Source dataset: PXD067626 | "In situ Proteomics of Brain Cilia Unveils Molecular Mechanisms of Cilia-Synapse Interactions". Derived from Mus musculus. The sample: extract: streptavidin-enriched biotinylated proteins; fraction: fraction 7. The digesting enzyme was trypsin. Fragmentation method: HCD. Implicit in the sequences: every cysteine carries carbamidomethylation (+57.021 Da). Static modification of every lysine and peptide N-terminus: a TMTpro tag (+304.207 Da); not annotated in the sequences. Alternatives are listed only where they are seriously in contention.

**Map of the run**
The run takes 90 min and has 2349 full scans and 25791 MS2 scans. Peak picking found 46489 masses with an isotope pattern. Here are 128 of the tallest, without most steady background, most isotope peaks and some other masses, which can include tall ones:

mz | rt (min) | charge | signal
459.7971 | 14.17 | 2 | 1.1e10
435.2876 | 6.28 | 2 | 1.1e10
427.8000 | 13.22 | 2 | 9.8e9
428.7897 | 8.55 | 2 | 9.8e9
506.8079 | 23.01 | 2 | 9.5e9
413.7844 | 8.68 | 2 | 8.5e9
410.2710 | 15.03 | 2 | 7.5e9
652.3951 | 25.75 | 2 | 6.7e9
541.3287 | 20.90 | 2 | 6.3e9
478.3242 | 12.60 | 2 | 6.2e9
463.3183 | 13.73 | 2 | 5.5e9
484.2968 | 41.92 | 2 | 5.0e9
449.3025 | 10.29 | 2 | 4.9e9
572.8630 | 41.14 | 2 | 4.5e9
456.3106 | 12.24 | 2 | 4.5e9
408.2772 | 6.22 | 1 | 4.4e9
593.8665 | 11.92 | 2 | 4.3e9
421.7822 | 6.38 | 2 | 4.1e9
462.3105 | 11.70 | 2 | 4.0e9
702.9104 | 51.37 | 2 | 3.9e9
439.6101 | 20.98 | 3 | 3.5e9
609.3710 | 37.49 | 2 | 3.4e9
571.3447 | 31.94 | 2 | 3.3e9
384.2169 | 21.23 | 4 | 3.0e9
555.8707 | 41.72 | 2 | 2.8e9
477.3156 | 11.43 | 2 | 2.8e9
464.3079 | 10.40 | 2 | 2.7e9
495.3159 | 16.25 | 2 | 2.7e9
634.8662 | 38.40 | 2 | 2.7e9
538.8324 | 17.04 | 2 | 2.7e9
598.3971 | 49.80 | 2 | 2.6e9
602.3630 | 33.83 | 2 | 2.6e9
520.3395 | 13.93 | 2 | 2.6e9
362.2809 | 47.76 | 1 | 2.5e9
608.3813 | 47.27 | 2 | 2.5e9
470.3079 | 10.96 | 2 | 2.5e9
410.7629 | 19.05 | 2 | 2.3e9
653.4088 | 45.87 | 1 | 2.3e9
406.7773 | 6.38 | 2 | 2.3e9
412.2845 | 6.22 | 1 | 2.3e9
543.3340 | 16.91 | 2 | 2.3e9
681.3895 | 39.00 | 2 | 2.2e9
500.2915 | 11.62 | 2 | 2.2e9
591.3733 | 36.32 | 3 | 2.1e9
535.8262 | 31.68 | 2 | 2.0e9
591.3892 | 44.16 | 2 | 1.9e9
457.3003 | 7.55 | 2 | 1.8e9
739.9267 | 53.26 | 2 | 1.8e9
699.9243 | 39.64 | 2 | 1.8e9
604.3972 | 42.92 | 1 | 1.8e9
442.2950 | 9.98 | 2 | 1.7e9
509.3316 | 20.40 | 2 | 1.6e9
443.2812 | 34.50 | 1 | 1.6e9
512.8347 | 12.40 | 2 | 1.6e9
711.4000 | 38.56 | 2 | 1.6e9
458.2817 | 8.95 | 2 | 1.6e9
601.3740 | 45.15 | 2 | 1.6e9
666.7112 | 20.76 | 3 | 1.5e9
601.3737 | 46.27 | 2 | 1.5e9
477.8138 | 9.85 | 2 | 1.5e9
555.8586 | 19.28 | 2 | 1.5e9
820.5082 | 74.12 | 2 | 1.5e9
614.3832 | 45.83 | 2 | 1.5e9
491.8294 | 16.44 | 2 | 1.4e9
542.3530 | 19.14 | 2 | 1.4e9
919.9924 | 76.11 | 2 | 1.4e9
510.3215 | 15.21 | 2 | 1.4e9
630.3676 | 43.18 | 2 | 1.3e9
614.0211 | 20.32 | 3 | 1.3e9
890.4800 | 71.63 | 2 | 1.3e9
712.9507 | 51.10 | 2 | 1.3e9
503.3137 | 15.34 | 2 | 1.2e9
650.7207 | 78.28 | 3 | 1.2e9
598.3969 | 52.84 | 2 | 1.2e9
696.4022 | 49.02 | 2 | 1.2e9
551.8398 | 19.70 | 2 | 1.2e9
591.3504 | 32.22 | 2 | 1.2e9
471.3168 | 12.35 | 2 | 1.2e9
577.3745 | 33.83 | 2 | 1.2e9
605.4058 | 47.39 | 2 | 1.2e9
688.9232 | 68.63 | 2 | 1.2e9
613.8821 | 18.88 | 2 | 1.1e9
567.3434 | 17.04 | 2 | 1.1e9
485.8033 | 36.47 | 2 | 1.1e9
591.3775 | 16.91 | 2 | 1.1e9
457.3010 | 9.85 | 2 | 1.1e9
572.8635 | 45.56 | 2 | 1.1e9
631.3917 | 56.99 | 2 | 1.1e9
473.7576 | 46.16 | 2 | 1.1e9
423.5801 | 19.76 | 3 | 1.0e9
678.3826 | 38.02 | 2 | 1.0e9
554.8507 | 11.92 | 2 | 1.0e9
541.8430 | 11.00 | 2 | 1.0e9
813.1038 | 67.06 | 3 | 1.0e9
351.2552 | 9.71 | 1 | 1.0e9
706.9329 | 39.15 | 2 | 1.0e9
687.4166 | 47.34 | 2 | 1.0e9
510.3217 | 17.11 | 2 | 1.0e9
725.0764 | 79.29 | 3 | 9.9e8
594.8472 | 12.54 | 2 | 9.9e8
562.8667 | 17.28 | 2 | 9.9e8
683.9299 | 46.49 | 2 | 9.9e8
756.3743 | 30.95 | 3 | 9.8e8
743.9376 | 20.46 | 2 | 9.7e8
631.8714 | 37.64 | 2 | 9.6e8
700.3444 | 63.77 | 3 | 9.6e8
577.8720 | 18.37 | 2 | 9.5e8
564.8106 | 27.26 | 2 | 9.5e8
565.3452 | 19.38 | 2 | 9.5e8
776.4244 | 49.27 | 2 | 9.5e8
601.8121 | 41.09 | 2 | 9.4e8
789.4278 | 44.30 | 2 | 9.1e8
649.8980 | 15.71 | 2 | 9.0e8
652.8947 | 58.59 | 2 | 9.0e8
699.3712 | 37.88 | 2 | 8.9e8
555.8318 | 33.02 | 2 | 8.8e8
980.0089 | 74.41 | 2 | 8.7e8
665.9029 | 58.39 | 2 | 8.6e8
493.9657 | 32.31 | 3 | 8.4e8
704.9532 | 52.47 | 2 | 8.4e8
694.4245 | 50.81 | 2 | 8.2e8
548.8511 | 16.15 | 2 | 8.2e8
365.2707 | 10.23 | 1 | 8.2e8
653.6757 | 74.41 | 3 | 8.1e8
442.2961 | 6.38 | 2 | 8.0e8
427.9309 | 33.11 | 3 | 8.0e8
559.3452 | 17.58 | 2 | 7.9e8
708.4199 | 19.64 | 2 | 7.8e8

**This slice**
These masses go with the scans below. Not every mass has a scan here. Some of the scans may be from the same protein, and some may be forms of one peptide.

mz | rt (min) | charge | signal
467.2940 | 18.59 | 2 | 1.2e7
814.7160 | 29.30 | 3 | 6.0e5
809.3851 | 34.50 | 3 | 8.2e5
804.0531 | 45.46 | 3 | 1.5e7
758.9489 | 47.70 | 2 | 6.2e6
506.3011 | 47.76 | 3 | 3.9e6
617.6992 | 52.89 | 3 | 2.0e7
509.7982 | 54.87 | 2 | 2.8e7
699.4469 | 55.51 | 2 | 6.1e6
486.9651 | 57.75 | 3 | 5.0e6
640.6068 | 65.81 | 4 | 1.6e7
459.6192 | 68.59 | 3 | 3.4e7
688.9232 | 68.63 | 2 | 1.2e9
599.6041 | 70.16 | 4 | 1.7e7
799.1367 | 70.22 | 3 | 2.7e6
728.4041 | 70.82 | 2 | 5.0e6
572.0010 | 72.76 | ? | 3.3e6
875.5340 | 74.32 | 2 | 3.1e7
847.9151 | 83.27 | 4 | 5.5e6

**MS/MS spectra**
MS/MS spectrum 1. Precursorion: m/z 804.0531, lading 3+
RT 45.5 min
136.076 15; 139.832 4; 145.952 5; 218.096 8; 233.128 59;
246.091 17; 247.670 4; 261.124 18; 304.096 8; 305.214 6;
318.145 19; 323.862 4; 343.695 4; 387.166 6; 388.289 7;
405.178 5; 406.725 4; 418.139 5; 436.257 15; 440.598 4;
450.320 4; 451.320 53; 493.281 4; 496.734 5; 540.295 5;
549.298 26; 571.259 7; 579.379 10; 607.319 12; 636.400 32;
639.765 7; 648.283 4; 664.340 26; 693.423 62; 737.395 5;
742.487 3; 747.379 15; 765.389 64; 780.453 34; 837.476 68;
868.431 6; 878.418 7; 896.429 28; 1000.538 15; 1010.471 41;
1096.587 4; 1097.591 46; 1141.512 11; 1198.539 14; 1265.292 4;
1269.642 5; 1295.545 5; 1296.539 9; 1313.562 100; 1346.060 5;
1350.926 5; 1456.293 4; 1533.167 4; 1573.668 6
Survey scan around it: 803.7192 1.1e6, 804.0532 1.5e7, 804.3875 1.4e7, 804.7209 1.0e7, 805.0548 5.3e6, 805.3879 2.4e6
Ranked matches:
1) MGGGGTMNMGDPYGSGGQK (0.99)
Protein: Splicing factor, proline- and glutamine-rich (Sfpq, Q8VIJ6)
Assigned peaks: b11 (1313.562); y6 (837.476); b6 (765.389); y4 (693.423); int. PY-CO (233.128); y1 (451.320); y8 (1097.591); b8 (1010.471); y5 (780.453); y3 (636.400); b7 (896.429); y8++ (549.298); b5 (664.340); int. PYG (318.145); int. PY (261.124); int. MN (246.091); b6-H2O (747.379); b1 (436.257); y7 (1000.538); Y immonium (136.076); b10 (1198.539); b4 (607.319); b9 (1141.512); y2 (579.379); b11-NH3 (1296.539); int. MGD (304.096); int. MN-CO (218.096); b7-H2O (878.418); intact tag (305.214); b13 (1573.668); a7 (868.431); int. NMGD (418.139); b11-H2O (1295.545); int. PYGS (405.178); y8-H2O++ (540.295); y10 (1269.642); a6 (737.395); b2 (493.281)

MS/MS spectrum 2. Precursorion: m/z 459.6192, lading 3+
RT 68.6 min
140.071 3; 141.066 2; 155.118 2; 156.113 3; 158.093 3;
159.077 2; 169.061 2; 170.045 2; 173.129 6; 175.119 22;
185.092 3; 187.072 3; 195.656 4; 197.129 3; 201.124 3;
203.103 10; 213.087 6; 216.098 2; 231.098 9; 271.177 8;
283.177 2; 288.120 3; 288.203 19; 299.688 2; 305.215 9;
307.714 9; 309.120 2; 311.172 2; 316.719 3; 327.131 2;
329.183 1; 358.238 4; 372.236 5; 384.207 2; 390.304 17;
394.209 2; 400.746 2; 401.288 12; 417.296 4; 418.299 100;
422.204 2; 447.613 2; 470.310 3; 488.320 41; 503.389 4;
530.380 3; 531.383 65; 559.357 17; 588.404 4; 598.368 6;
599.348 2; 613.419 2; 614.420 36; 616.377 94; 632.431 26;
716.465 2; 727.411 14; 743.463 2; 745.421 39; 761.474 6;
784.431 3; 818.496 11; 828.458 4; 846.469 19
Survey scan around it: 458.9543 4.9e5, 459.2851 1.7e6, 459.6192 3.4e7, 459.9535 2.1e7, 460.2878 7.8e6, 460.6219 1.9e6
Ranked matches:
1) IITEGASILR (0.99)
Protein: Protein phosphatase 3 catalytic subunit alpha (Ppp3ca, P63328)
Assigned peaks: b1 (418.299); y6 (616.377); b2 (531.383); y4 (488.320); y7 (745.421); b3-H2O (614.420); b3 (632.431); y1 (175.119); y2 (288.203); y8 (846.469); y5 (559.357); a1 (390.304); y7-H2O (727.411); y3 (401.288); b5 (818.496); int. TE-CO (203.103); int. TE (231.098); intact tag (305.215); y2-NH3 (271.177); b4 (761.474); int. SI-CO (173.129); int. TE-H2O (213.087); y6-H2O (598.368); y8-H2O (828.458); a2 (503.389); int. TEG (288.120); y1-NH3 (158.093); int. EG (187.072); y4-H2O (470.310); int. SI (201.124); y6-H2O++ (299.688); int. EG-H2O (169.061); int. AS (159.077); int. GAS (216.098); y6-NH3 (599.348); int. AS-H2O (141.066); b4-H2O (743.463); int. GASI (329.183)

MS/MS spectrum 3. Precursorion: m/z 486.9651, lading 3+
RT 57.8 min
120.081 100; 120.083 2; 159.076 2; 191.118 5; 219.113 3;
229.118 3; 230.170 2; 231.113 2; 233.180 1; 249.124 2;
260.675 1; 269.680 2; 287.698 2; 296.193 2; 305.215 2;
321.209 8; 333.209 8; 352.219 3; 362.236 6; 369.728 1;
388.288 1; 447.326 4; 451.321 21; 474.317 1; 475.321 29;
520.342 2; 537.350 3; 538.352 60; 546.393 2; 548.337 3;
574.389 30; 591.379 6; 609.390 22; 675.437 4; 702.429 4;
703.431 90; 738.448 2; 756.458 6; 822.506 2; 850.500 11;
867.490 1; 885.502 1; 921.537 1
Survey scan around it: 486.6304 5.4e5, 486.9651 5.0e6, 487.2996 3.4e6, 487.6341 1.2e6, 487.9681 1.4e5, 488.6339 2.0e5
Ranked matches:
1) GIVEFASK (0.99)
Protein: Splicing factor, proline- and glutamine-rich (Sfpq, Q8VIJ6)
Assigned peaks: F immonium (120.081); b4 (703.431); y2 (538.352); b3 (574.389); b2 (475.321); y3 (609.390); y1 (451.321); b5 (850.500); y4 (756.458); y3-H2O (591.379); b1 (362.236); int. FA-CO (191.118); a4 (675.437); a2 (447.326); int. FA (219.113); int. VE (229.118); intact tag (305.215); y2++ (269.680); y4-H2O (738.448); int. AS (159.076); y3-H2O++ (296.193); y2-H2O (520.342); a5 (822.506); a3 (546.393); y5 (885.502); y2-H2O++ (260.675); y5-H2O (867.490); b6 (921.537); y4-H2O++ (369.728)

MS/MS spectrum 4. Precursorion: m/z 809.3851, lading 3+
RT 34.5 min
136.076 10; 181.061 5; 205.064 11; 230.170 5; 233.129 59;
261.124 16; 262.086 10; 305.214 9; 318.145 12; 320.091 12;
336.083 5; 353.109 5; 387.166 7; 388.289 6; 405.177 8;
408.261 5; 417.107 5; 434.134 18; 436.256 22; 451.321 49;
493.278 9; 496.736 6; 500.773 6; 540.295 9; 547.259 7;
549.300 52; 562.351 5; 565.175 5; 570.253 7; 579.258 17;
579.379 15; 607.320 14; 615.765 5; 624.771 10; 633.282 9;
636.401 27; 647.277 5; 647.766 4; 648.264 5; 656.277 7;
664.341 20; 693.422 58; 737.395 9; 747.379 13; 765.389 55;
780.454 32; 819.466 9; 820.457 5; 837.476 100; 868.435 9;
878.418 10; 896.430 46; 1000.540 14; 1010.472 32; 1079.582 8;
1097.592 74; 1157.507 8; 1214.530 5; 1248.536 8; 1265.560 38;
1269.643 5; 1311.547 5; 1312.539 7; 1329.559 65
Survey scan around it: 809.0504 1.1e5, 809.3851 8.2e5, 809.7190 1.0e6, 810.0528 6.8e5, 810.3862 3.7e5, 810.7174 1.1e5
Compared with scan 1, this peptide measures about 16.00 Da heavier. The peaks in common include that scan's y3, y4, y5, y6, y7, y8, y8++ and y10. Shifted by that mass: that scan's b9 to 1157.507, b10 to 1214.530, b11 to 1329.559.
Ranked matches:
1) MGGGGTMNM(+15.99)GDPYGSGGQK (0.99)
Protein: Splicing factor, proline- and glutamine-rich (Sfpq, Q8VIJ6)
Assigned peaks: y6 (837.476); y8 (1097.592); b11 (1329.559); int. PY-CO (233.129); y4 (693.422); b6 (765.389); y8++ (549.300); y1 (451.321); b7 (896.430); b11-CH4SO (1265.560); y5 (780.454); b8 (1010.472); y3 (636.401); b1 (436.256); b5 (664.341); int. NM(+15.99)GD (434.134); int. PY (261.124); y2 (579.379); y7 (1000.540); b4 (607.320); b6-H2O (747.379); int. PYG (318.145); int. M(+15.99)GD (320.091); int. M(+15.99)G (205.064); Y immonium (136.076); int. NM(+15.99) (262.086); b7-H2O (878.418); a7 (868.435); b2 (493.278); y6-H2O (819.466); y8-H2O++ (540.295); a6 (737.395); intact tag (305.214); int. PYGS (405.177); b9 (1157.507); y8-H2O (1079.582); b11-NH3 (1312.539); y7++ (500.773); a1 (408.261); b10 (1214.530); y2-NH3 (562.351); b11-H2O (1311.547); y10 (1269.643); y6-NH3 (820.457)

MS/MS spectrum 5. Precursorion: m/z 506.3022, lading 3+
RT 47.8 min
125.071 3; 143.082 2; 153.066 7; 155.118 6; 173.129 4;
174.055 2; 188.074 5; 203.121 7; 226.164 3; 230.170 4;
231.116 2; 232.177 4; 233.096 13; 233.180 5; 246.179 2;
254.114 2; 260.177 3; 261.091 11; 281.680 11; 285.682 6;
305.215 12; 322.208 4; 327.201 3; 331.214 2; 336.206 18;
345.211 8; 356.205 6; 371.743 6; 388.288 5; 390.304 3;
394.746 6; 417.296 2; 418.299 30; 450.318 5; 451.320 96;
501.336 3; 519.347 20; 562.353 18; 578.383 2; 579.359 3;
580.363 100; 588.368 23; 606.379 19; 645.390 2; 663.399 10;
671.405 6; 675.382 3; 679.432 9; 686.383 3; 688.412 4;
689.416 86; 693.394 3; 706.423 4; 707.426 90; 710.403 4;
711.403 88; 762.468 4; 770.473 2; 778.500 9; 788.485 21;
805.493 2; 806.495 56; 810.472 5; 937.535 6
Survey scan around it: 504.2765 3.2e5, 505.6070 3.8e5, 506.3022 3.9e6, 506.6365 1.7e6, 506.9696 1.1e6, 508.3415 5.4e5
Ranked matches:
1) LTSTVMEK (0.99)
Protein: Cell division cycle protein 16 homolog (Cdc16, Q8R349)
Assigned peaks: y2 (580.363); y1 (451.320); b4 (707.426); y3 (711.403); b4-H2O (689.416); b5 (806.495); b1 (418.299); b3-H2O (588.368); b5-H2O (788.485); b2 (519.347); b3 (606.379); y2-H2O (562.353); int. ME-CO (233.096); intact tag (305.215); y2-H2O++ (281.680); int. ME (261.091); a5 (778.500); a4 (679.432); int. VM-CO (203.121); b6 (937.535); y3++ (356.205); y4 (810.472); b2-H2O (501.336); y3-H2O (693.394); a1 (390.304); y1++ (226.164); int. VM (231.116); a3 (578.383)

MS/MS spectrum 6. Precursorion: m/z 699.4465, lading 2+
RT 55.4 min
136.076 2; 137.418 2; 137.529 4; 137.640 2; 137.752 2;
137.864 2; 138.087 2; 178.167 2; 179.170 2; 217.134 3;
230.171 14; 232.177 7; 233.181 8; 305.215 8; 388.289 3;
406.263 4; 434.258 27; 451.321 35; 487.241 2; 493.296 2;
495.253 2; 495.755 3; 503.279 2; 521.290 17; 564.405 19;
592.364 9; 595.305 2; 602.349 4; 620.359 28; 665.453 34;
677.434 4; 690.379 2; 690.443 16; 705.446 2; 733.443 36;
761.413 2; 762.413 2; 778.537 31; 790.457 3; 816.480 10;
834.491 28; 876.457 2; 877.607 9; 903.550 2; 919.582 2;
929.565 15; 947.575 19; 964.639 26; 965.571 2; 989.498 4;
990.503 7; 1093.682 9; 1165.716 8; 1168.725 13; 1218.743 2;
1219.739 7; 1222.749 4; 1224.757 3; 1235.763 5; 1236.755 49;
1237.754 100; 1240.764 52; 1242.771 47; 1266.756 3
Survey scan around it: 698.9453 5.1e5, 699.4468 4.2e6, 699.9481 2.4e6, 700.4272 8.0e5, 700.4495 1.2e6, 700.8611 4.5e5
Ranked matches:
1) ESVLTLK (0.99)
Protein: Protein phosphatase 3 catalytic subunit alpha (Ppp3ca, P63328) (or a close relative)
Assigned peaks: b4 (733.443); y1 (451.321); y3 (665.453); y4 (778.537); b3 (620.359); b5 (834.491); b1 (434.258); y6 (964.639); y2 (564.405); b6 (947.575); b2 (521.290); p-H2O++ (690.443); b6-H2O (929.565); b5-H2O (816.480); a3 (592.364); y5 (877.607); intact tag (305.215); a1 (406.263); b3-H2O (602.349); a4 (705.446); a6 (919.582); a2 (493.296); b2-H2O (503.279)

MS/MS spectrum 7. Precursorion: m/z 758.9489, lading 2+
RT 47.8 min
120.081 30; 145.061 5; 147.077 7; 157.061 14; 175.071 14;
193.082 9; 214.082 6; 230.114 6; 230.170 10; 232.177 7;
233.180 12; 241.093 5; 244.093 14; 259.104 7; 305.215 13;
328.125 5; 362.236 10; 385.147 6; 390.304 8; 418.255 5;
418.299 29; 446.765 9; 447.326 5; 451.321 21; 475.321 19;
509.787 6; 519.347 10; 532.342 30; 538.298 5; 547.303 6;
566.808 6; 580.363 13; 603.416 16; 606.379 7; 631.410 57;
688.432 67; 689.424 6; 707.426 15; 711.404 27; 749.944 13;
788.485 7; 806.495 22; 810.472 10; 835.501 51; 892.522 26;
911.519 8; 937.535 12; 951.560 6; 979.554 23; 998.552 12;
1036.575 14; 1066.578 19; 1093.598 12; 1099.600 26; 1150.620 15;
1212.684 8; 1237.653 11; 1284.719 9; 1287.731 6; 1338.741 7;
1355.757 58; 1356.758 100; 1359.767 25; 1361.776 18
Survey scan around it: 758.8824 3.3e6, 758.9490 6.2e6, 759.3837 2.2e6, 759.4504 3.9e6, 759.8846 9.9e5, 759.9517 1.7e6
Same neutral mass as scan 5, at another charge and at about the same time. Recurring here: that scan's b3, b4, b5, b6, y1, y2, y3 and y4.
Ranked matches:
1) LTSTVMEK (0.99)
Protein: Cell division cycle protein 16 homolog (Cdc16, Q8R349)
Assigned peaks: b1 (418.299); y3 (711.404); y7 (1099.600); b5 (806.495); y1 (451.321); b7 (1066.578); b4 (707.426); intact tag (305.215); p-H2O++ (749.944); y2 (580.363); b6 (937.535); y6 (998.552); b2 (519.347); y4 (810.472); y5 (911.519); a1 (390.304); b3 (606.379); b5-H2O (788.485)

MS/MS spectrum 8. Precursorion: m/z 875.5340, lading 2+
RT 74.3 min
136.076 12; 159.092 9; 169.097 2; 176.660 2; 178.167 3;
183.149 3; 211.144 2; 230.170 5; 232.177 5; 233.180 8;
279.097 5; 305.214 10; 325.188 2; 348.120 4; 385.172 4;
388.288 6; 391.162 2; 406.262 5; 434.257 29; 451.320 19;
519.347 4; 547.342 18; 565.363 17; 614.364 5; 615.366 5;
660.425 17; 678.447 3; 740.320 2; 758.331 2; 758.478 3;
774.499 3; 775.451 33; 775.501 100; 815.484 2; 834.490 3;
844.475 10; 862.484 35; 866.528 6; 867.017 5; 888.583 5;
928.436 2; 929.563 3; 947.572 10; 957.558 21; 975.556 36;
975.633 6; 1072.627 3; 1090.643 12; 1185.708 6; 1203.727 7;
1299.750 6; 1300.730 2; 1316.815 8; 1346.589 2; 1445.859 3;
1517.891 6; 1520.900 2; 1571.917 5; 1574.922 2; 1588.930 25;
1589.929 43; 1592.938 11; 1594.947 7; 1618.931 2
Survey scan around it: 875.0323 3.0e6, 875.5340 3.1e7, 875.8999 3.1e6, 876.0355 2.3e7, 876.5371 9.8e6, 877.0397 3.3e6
Ranked matches:
1) ELLDSLPLNK (0.99)
Protein: Cell division cycle protein 16 homolog (Cdc16, Q8R349)
Assigned peaks: y4 (775.501); b5 (862.484); b4 (775.451); b1 (434.257); b6-H2O (957.558); y1 (451.320); b2 (547.342); y2 (565.363); b3 (660.425); y7 (1090.643); b5-H2O (844.475); intact tag (305.214); y9 (1316.815); y8 (1203.727); b8 (1185.708); b9 (1299.750); p-H2O++ (866.528); y5 (888.583); p-NH3++ (867.017); a1 (406.262); a2 (519.347); y3 (678.447); a5 (834.490); y4-NH3 (758.478); b7 (1072.627); int. LP-CO (183.149); int. LP (211.144); int. PLN (325.188)

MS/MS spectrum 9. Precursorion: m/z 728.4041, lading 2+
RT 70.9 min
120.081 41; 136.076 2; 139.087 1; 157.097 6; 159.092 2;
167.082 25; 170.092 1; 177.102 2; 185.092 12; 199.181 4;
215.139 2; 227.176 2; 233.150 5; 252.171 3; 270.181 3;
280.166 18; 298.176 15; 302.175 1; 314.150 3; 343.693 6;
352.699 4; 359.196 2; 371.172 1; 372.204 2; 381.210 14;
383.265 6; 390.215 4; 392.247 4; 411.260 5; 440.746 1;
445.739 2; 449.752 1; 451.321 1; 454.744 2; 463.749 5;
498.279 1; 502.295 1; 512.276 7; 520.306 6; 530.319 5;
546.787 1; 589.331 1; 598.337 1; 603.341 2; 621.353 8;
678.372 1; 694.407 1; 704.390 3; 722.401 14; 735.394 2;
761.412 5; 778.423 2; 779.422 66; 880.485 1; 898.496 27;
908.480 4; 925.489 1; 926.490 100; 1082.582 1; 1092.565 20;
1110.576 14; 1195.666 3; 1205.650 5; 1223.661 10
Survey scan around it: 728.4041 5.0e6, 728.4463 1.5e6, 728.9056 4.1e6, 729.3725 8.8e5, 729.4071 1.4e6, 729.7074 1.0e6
Ranked matches:
1) SQTTGFPSLIT (0.99)
Protein: Protein phosphatase 3 catalytic subunit alpha (Ppp3ca, P63328) (or a close relative)
Assigned peaks: b6 (926.490); b5 (779.422); F immonium (120.081); a6 (898.496); int. PS-H2O (167.082); b8-H2O (1092.565); int. PSL-H2O (280.166); int. PSL (298.176); b4 (722.401); b8 (1110.576); int. PS (185.092); b9 (1223.661); b3 (621.353); b2 (520.306); int. PS-CO (157.097); y5 (530.319); y2 (233.150); b5-H2O (761.412); b9-H2O (1205.650); int. PSLI (411.260); b1 (392.247); int. LI-CO (199.181); b6-H2O (908.480); a9 (1195.666); b4-H2O (704.390); b3-H2O (603.341); int. LI (227.176); y2-H2O (215.139); a8 (1082.582); b2-H2O (502.295); a4 (694.407)

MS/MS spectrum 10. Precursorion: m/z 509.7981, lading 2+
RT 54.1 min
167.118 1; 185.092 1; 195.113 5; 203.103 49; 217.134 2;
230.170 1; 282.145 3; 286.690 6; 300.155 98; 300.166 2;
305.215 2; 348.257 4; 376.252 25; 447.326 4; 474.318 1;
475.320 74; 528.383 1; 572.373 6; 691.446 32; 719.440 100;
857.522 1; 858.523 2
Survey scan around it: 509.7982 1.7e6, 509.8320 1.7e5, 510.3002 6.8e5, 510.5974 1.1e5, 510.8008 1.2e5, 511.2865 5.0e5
Ranked matches:
1) AVPFPPS (0.98)
Protein: Protein phosphatase 3 catalytic subunit alpha (Ppp3ca, P63328)
Assigned peaks: b4 (719.440); y3 (300.155); b2 (475.320); y2 (203.103); a4 (691.446); b1 (376.252); b3 (572.373); int. PP (195.113); a2 (447.326); a1 (348.257); y3-H2O (282.145); intact tag (305.215); int. PP-CO (167.118); y2-H2O (185.092)

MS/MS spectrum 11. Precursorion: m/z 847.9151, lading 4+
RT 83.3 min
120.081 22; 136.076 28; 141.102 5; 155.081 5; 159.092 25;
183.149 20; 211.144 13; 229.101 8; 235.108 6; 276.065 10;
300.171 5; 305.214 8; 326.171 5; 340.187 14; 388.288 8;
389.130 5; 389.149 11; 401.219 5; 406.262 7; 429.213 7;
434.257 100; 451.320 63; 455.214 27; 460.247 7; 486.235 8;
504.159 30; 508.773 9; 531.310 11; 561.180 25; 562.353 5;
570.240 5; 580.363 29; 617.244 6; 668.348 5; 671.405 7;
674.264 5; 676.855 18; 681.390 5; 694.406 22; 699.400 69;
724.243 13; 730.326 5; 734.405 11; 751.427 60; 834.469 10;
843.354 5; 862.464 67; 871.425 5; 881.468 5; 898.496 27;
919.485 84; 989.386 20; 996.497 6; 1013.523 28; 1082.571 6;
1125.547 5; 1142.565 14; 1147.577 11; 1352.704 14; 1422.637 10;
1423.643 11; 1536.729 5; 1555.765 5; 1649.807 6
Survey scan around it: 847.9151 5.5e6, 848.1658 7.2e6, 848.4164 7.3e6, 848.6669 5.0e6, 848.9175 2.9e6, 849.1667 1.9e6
Ranked matches:
1) EPPAYGPMCDILWSDPLEDFGNEK (0.99)
Protein: Protein phosphatase 3 catalytic subunit alpha (Ppp3ca, P63328)
Assigned peaks: b1 (434.257); b6 (919.485); b4 (699.400); b5 (862.464); y1 (451.320); y4 (751.427); int. PMCD (504.159); y2 (580.363); Y immonium (136.076); y6 (1013.523); int. DPLE (455.214); y5 (898.496); W immonium (159.092); y3 (694.406); F immonium (120.081); int. PL-CO (183.149); y9++ (676.855); int. PLE (340.187); y9 (1352.704); y7 (1142.565); int. PL (211.144); b2 (531.310); b8 (1147.577); y4-NH3 (734.405); int. CDI (389.149); b10 isotope (1423.643); b10 (1422.637); a5 (834.469); int. CD (276.065); int. PPAYG (486.235); intact tag (305.214); int. PM (229.101); int. PPAY (429.213); a1 (406.262); a4 (671.405); y6-NH3 (996.497); int. PMCDI (617.244); int. AY (235.108); int. LW (300.171); y7-NH3 (1125.547); y9-NH3++ (668.348); y2-H2O (562.353); int. DPL (326.171); int. GP (155.081); int. PMC (389.130); b4-H2O (681.390); int. PMCDIL (730.326); y5-NH3 (881.468)

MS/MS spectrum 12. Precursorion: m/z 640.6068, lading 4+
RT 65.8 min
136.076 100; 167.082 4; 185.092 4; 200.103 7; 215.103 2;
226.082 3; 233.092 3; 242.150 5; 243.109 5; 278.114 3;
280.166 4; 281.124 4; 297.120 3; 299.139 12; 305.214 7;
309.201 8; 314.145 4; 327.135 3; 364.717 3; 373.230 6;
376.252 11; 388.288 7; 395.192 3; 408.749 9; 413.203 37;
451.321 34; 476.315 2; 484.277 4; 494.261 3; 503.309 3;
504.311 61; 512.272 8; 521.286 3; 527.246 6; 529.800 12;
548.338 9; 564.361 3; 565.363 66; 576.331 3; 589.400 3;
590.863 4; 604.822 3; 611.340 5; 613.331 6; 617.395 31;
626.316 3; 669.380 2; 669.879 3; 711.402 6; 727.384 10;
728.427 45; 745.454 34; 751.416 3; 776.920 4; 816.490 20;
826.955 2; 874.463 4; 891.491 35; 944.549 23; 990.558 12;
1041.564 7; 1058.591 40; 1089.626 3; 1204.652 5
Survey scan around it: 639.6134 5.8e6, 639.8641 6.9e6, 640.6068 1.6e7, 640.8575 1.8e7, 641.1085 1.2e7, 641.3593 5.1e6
Ranked matches:
1) AQIQAQNPSIDVVYYNK (0.99)
Protein: Sideroflexin-3 (Sfxn3, Q91V61)
Assigned peaks: Y immonium (136.076); y2 (565.363); b2 (504.311); y3 (728.427); b7 (1058.591); int. PSID (413.203); y4 (891.491); y1 (451.321); b4 (745.454); b3 (617.395); b6 (944.549); b5 (816.490); int. YY-CO (299.139); y5 (990.558); b1 (376.252); y2-NH3 (548.338); int. PSIDV (512.272); intact tag (305.214); int. QA (200.103); b7-NH3 (1041.564); y3-NH3 (711.402); int. PSIDVV (611.340); int. QI (242.150); int. QN (243.109); y7 (1204.652); int. AQN (314.145); y4-NH3 (874.463); int. PS-H2O (167.082); int. PS (185.092); int. YN (278.114); a3 (589.400); int. YY (327.135); y10++ (751.416); y6 (1089.626); y3++ (364.717); a2 (476.315); int. DV (215.103)

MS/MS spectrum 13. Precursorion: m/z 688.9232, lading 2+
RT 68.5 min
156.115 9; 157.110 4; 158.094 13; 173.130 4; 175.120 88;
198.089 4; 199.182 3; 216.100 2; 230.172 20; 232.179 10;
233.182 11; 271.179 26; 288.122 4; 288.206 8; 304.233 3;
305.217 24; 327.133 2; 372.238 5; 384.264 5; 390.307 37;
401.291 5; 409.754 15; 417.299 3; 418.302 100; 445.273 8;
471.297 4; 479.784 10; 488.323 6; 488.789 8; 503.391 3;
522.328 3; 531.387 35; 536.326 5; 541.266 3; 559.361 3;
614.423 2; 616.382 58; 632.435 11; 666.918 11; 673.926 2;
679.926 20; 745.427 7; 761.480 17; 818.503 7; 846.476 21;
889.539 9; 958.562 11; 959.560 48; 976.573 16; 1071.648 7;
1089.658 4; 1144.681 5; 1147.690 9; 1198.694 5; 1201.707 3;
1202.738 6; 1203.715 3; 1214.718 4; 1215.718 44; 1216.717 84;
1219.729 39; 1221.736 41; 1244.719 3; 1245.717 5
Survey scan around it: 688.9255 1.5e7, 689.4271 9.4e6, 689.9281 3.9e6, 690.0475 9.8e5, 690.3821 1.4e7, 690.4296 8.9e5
The same neutral mass as scan 2, in a different charge state and at about the same time. Shared peaks include scan 2's y1, y2, y3, y4, y5, y6, y7 and y8.
Ranked matches:
1) IITEGASILR (0.99)
Protein: Protein phosphatase 3 catalytic subunit alpha (Ppp3ca, P63328)
Assigned peaks: b1 (418.302); y1 (175.120); y6 (616.382); y9 (959.560); a1 (390.307); b2 (531.387); y2-NH3 (271.179); intact tag (305.217); y8 (846.476); p-H2O++ (679.926); b4 (761.480); b7 (976.573); y1-NH3 (158.094); b7-H2O (958.562); b3 (632.435); b6 (889.539); y2 (288.206); b8-H2O (1071.648); y7 (745.427); b5 (818.503); b9 (1202.738); y4 (488.323); y3 (401.291); y3-NH3 (384.264); y1-H2O (157.110); int. TEG (288.122); int. GAS-H2O (198.089); b8 (1089.658); y4-NH3 (471.297); y5 (559.361); a2 (503.391); b3-H2O (614.423); int. GAS (216.100)

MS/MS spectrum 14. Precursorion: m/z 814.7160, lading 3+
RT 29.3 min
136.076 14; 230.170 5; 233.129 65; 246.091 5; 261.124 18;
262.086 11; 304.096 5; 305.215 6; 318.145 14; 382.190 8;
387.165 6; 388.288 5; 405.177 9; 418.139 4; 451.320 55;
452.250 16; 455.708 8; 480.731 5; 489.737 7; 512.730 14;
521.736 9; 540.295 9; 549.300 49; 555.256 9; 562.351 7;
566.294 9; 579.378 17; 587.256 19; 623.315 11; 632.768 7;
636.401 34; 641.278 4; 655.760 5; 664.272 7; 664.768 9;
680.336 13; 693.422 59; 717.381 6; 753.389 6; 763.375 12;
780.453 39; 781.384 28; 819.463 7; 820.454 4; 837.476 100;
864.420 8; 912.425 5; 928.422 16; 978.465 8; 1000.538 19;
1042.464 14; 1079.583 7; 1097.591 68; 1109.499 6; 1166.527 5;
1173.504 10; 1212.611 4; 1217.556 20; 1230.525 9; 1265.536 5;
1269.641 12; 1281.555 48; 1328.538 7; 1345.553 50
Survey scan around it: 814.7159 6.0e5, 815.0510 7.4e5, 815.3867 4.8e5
Compared with scan 4, the neutral mass is about 15.99 Da heavier. The peaks in common include that scan's y3, y4, y5, y6, y7, y8, y8++ and y10. Moved by the same mass: that scan's b1 to 452.250, b4 to 623.315, b5 to 680.336, b6 to 781.384, b9 to 1173.504.
Ranked matches:
1) M(+15.99)GGGGTM(+15.99)NMGDPYGSGGQK (0.99)
Protein: Splicing factor, proline- and glutamine-rich (Sfpq, Q8VIJ6)
Assigned peaks: y6 (837.476); y8 (1097.591); int. PY-CO (233.129); y4 (693.422); y1 (451.320); b11 (1345.553); y8++ (549.300); b11-CH4SO (1281.555); y5 (780.453); y3 (636.401); b6 (781.384); y7 (1000.538); int. PY (261.124); y2 (579.378); b7 (928.422); b1 (452.250); int. PYG (318.145); b8 (1042.464); Y immonium (136.076); b5 (680.336); y10 (1269.641); b6-H2O (763.375); b4 (623.315); int. M(+15.99)N (262.086); b9 (1173.504); int. PYGS (405.177); b10 (1230.525); b3 (566.294); y8-H2O++ (540.295); b8-CH4SO (978.465); b7-CH4SO (864.420); y6-H2O (819.463); y8-H2O (1079.583); y2-NH3 (562.351); intact tag (305.215); b6-CH4SO (717.381); b9-CH4SO (1109.499); a6 (753.389); int. MGD (304.096); int. NM (246.091); b10-CH4SO (1166.527); int. NMGD (418.139); y6-NH3 (820.454); y9 (1212.611)

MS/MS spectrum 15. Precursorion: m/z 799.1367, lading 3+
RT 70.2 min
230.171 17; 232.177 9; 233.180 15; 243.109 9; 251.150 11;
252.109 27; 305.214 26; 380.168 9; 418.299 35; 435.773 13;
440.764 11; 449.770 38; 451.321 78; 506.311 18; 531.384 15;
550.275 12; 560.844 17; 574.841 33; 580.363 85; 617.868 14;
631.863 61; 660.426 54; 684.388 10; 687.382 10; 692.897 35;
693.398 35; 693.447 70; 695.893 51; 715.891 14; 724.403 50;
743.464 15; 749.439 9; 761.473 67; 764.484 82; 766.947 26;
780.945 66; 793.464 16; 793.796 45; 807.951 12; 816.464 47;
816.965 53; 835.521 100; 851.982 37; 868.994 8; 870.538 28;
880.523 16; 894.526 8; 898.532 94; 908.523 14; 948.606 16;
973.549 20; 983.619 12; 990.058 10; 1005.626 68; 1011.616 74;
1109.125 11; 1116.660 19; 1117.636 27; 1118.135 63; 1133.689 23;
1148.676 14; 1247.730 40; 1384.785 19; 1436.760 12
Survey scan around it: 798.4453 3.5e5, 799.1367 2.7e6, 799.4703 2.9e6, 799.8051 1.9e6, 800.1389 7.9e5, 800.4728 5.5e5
Ranked matches:
1) LLETHIHNQGLAAIEK (0.99)
Protein: Cullin-1 (Cul1, Q9WTX6)
Assigned peaks: y5 (835.521); b5 (898.532); y2 (580.363); y4 (764.484); y1 (451.321); b6 (1011.616); y3 (693.447); y7 (1005.626); b4 (761.473); b11++ (780.945); b8++ (631.863); b3 (660.426); b12++ isotope (816.965); b9++ (695.893); b10++ (724.403); b12++ (816.464); p-NH3+++ isotope (793.796); y9 (1247.730); b5++ (449.770); b13++ (851.982); y10++ isotope (693.398); y10++ (692.897); b1 (418.299); b7++ (574.841); a5 (870.538); int. HN (252.109); intact tag (305.214); y8 (1133.689); y10 (1384.785); y8-NH3 (1116.660); b6++ (506.311); b5-H2O (880.523); p-NH3+++ (793.464); y6 (948.606); b2 (531.384); b4-H2O (743.464); b10-NH3++ (715.891); b14++ (908.523); b7 (1148.676); a6 (983.619); b12-NH3++ (807.951); int. HI (251.150); b5-H2O++ (440.764); y10-NH3++ (684.388); b9-NH3++ (687.382); y11++ (749.439); int. NQ (243.109); int. HNQ (380.168)

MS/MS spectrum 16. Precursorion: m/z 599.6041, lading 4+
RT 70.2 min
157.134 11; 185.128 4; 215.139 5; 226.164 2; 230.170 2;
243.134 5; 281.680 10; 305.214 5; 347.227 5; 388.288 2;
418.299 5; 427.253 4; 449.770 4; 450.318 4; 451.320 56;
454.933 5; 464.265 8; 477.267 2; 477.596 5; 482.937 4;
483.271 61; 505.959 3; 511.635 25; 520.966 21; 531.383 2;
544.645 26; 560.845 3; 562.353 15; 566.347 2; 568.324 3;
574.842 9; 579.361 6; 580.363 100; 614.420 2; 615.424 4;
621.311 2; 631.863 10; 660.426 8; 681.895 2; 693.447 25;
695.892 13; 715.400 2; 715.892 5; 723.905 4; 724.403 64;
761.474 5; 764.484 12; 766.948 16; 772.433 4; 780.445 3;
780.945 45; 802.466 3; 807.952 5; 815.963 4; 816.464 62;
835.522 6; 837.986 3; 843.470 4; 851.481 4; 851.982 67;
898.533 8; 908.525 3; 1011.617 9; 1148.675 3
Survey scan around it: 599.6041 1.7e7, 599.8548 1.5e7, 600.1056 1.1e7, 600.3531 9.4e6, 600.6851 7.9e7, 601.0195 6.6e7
The same neutral mass as scan 15, at another charge and at about the same time. Recurring here: that scan's b12++, b13++, b14++, y1, y2, y3, y4 and y5.
Ranked matches:
1) LLETHIHNQGLAAIEK (0.99)
Protein: Cullin-1 (Cul1, Q9WTX6)
Assigned peaks: y2 (580.363); b13++ (851.982); b10++ (724.403); b12++ (816.464); b10+++ (483.271); y1 (451.320); b11++ (780.945); b12+++ (544.645); y3 (693.447); b11+++ (520.966); y2-H2O (562.353); b9++ (695.892); y4 (764.484); int. LA-CO (157.134); y2-H2O++ (281.680); b8++ (631.863); b6 (1011.617); b7++ (574.842); b9+++ (464.265); b5 (898.533); b3 (660.426); y5 (835.522); b10-NH3++ (715.892); b12-NH3++ (807.952); b1 (418.299); int. LE (243.134); y3++ (347.227); intact tag (305.214); int. LE-CO (215.139); b4 (761.474); b5++ (449.770); int. LA (185.128); b11-NH3++ (772.433); b13-NH3++ (843.470); b13+++ (568.324); b14++ (908.525); b7 (1148.675); y1++ (226.164); b2 (531.383); b10-H2O++ (715.400)

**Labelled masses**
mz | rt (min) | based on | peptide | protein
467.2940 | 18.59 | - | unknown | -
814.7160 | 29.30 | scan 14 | M(+15.99)GGGGTM(+15.99)NMGDPYGSGGQK | Sfpq
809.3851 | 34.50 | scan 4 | MGGGGTMNM(+15.99)GDPYGSGGQK | Sfpq
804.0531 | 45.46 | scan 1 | MGGGGTMNMGDPYGSGGQK | Sfpq
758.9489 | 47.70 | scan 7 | LTSTVMEK | Cdc16
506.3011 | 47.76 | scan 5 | LTSTVMEK | Cdc16
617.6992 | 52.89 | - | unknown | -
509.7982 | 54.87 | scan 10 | AVPFPPS | Ppp3ca
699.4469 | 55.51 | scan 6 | ESVLTLK | Ppp3ca (or a close relative)
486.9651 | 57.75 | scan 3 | GIVEFASK | Sfpq
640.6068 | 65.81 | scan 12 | AQIQAQNPSIDVVYYNK | Sfxn3
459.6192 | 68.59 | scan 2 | IITEGASILR | Ppp3ca
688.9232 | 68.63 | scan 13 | IITEGASILR | Ppp3ca
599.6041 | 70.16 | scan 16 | LLETHIHNQGLAAIEK | Cul1
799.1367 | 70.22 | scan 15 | LLETHIHNQGLAAIEK | Cul1
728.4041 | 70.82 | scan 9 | SQTTGFPSLIT | Ppp3ca (or a close relative)
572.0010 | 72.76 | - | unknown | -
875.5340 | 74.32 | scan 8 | ELLDSLPLNK | Cdc16
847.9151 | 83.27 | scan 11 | EPPAYGPMCDILWSDPLEDFGNEK | Ppp3ca

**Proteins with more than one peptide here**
- Scans 1, 3, 4 and 14: 2 peptides of Splicing factor, proline- and glutamine-rich (Sfpq, Q8VIJ6). These scans cover residues 406-413 and 604-622 of its 699 residues.
- Scans 2, 6, 9, 10, 11 and 13: 5 peptides of Protein phosphatase 3 catalytic subunit alpha (Ppp3ca, P63328). These scans cover residues 20-26, 64-73, 220-243, 294-304 and 418-424 of its 521 residues. 2 of the peptides could also come from a close relative.
- Scans 5, 7 and 8: 2 peptides of Cell division cycle protein 16 homolog (Cdc16, Q8R349). These scans cover residues 183-192 and 253-260 of its 620 residues.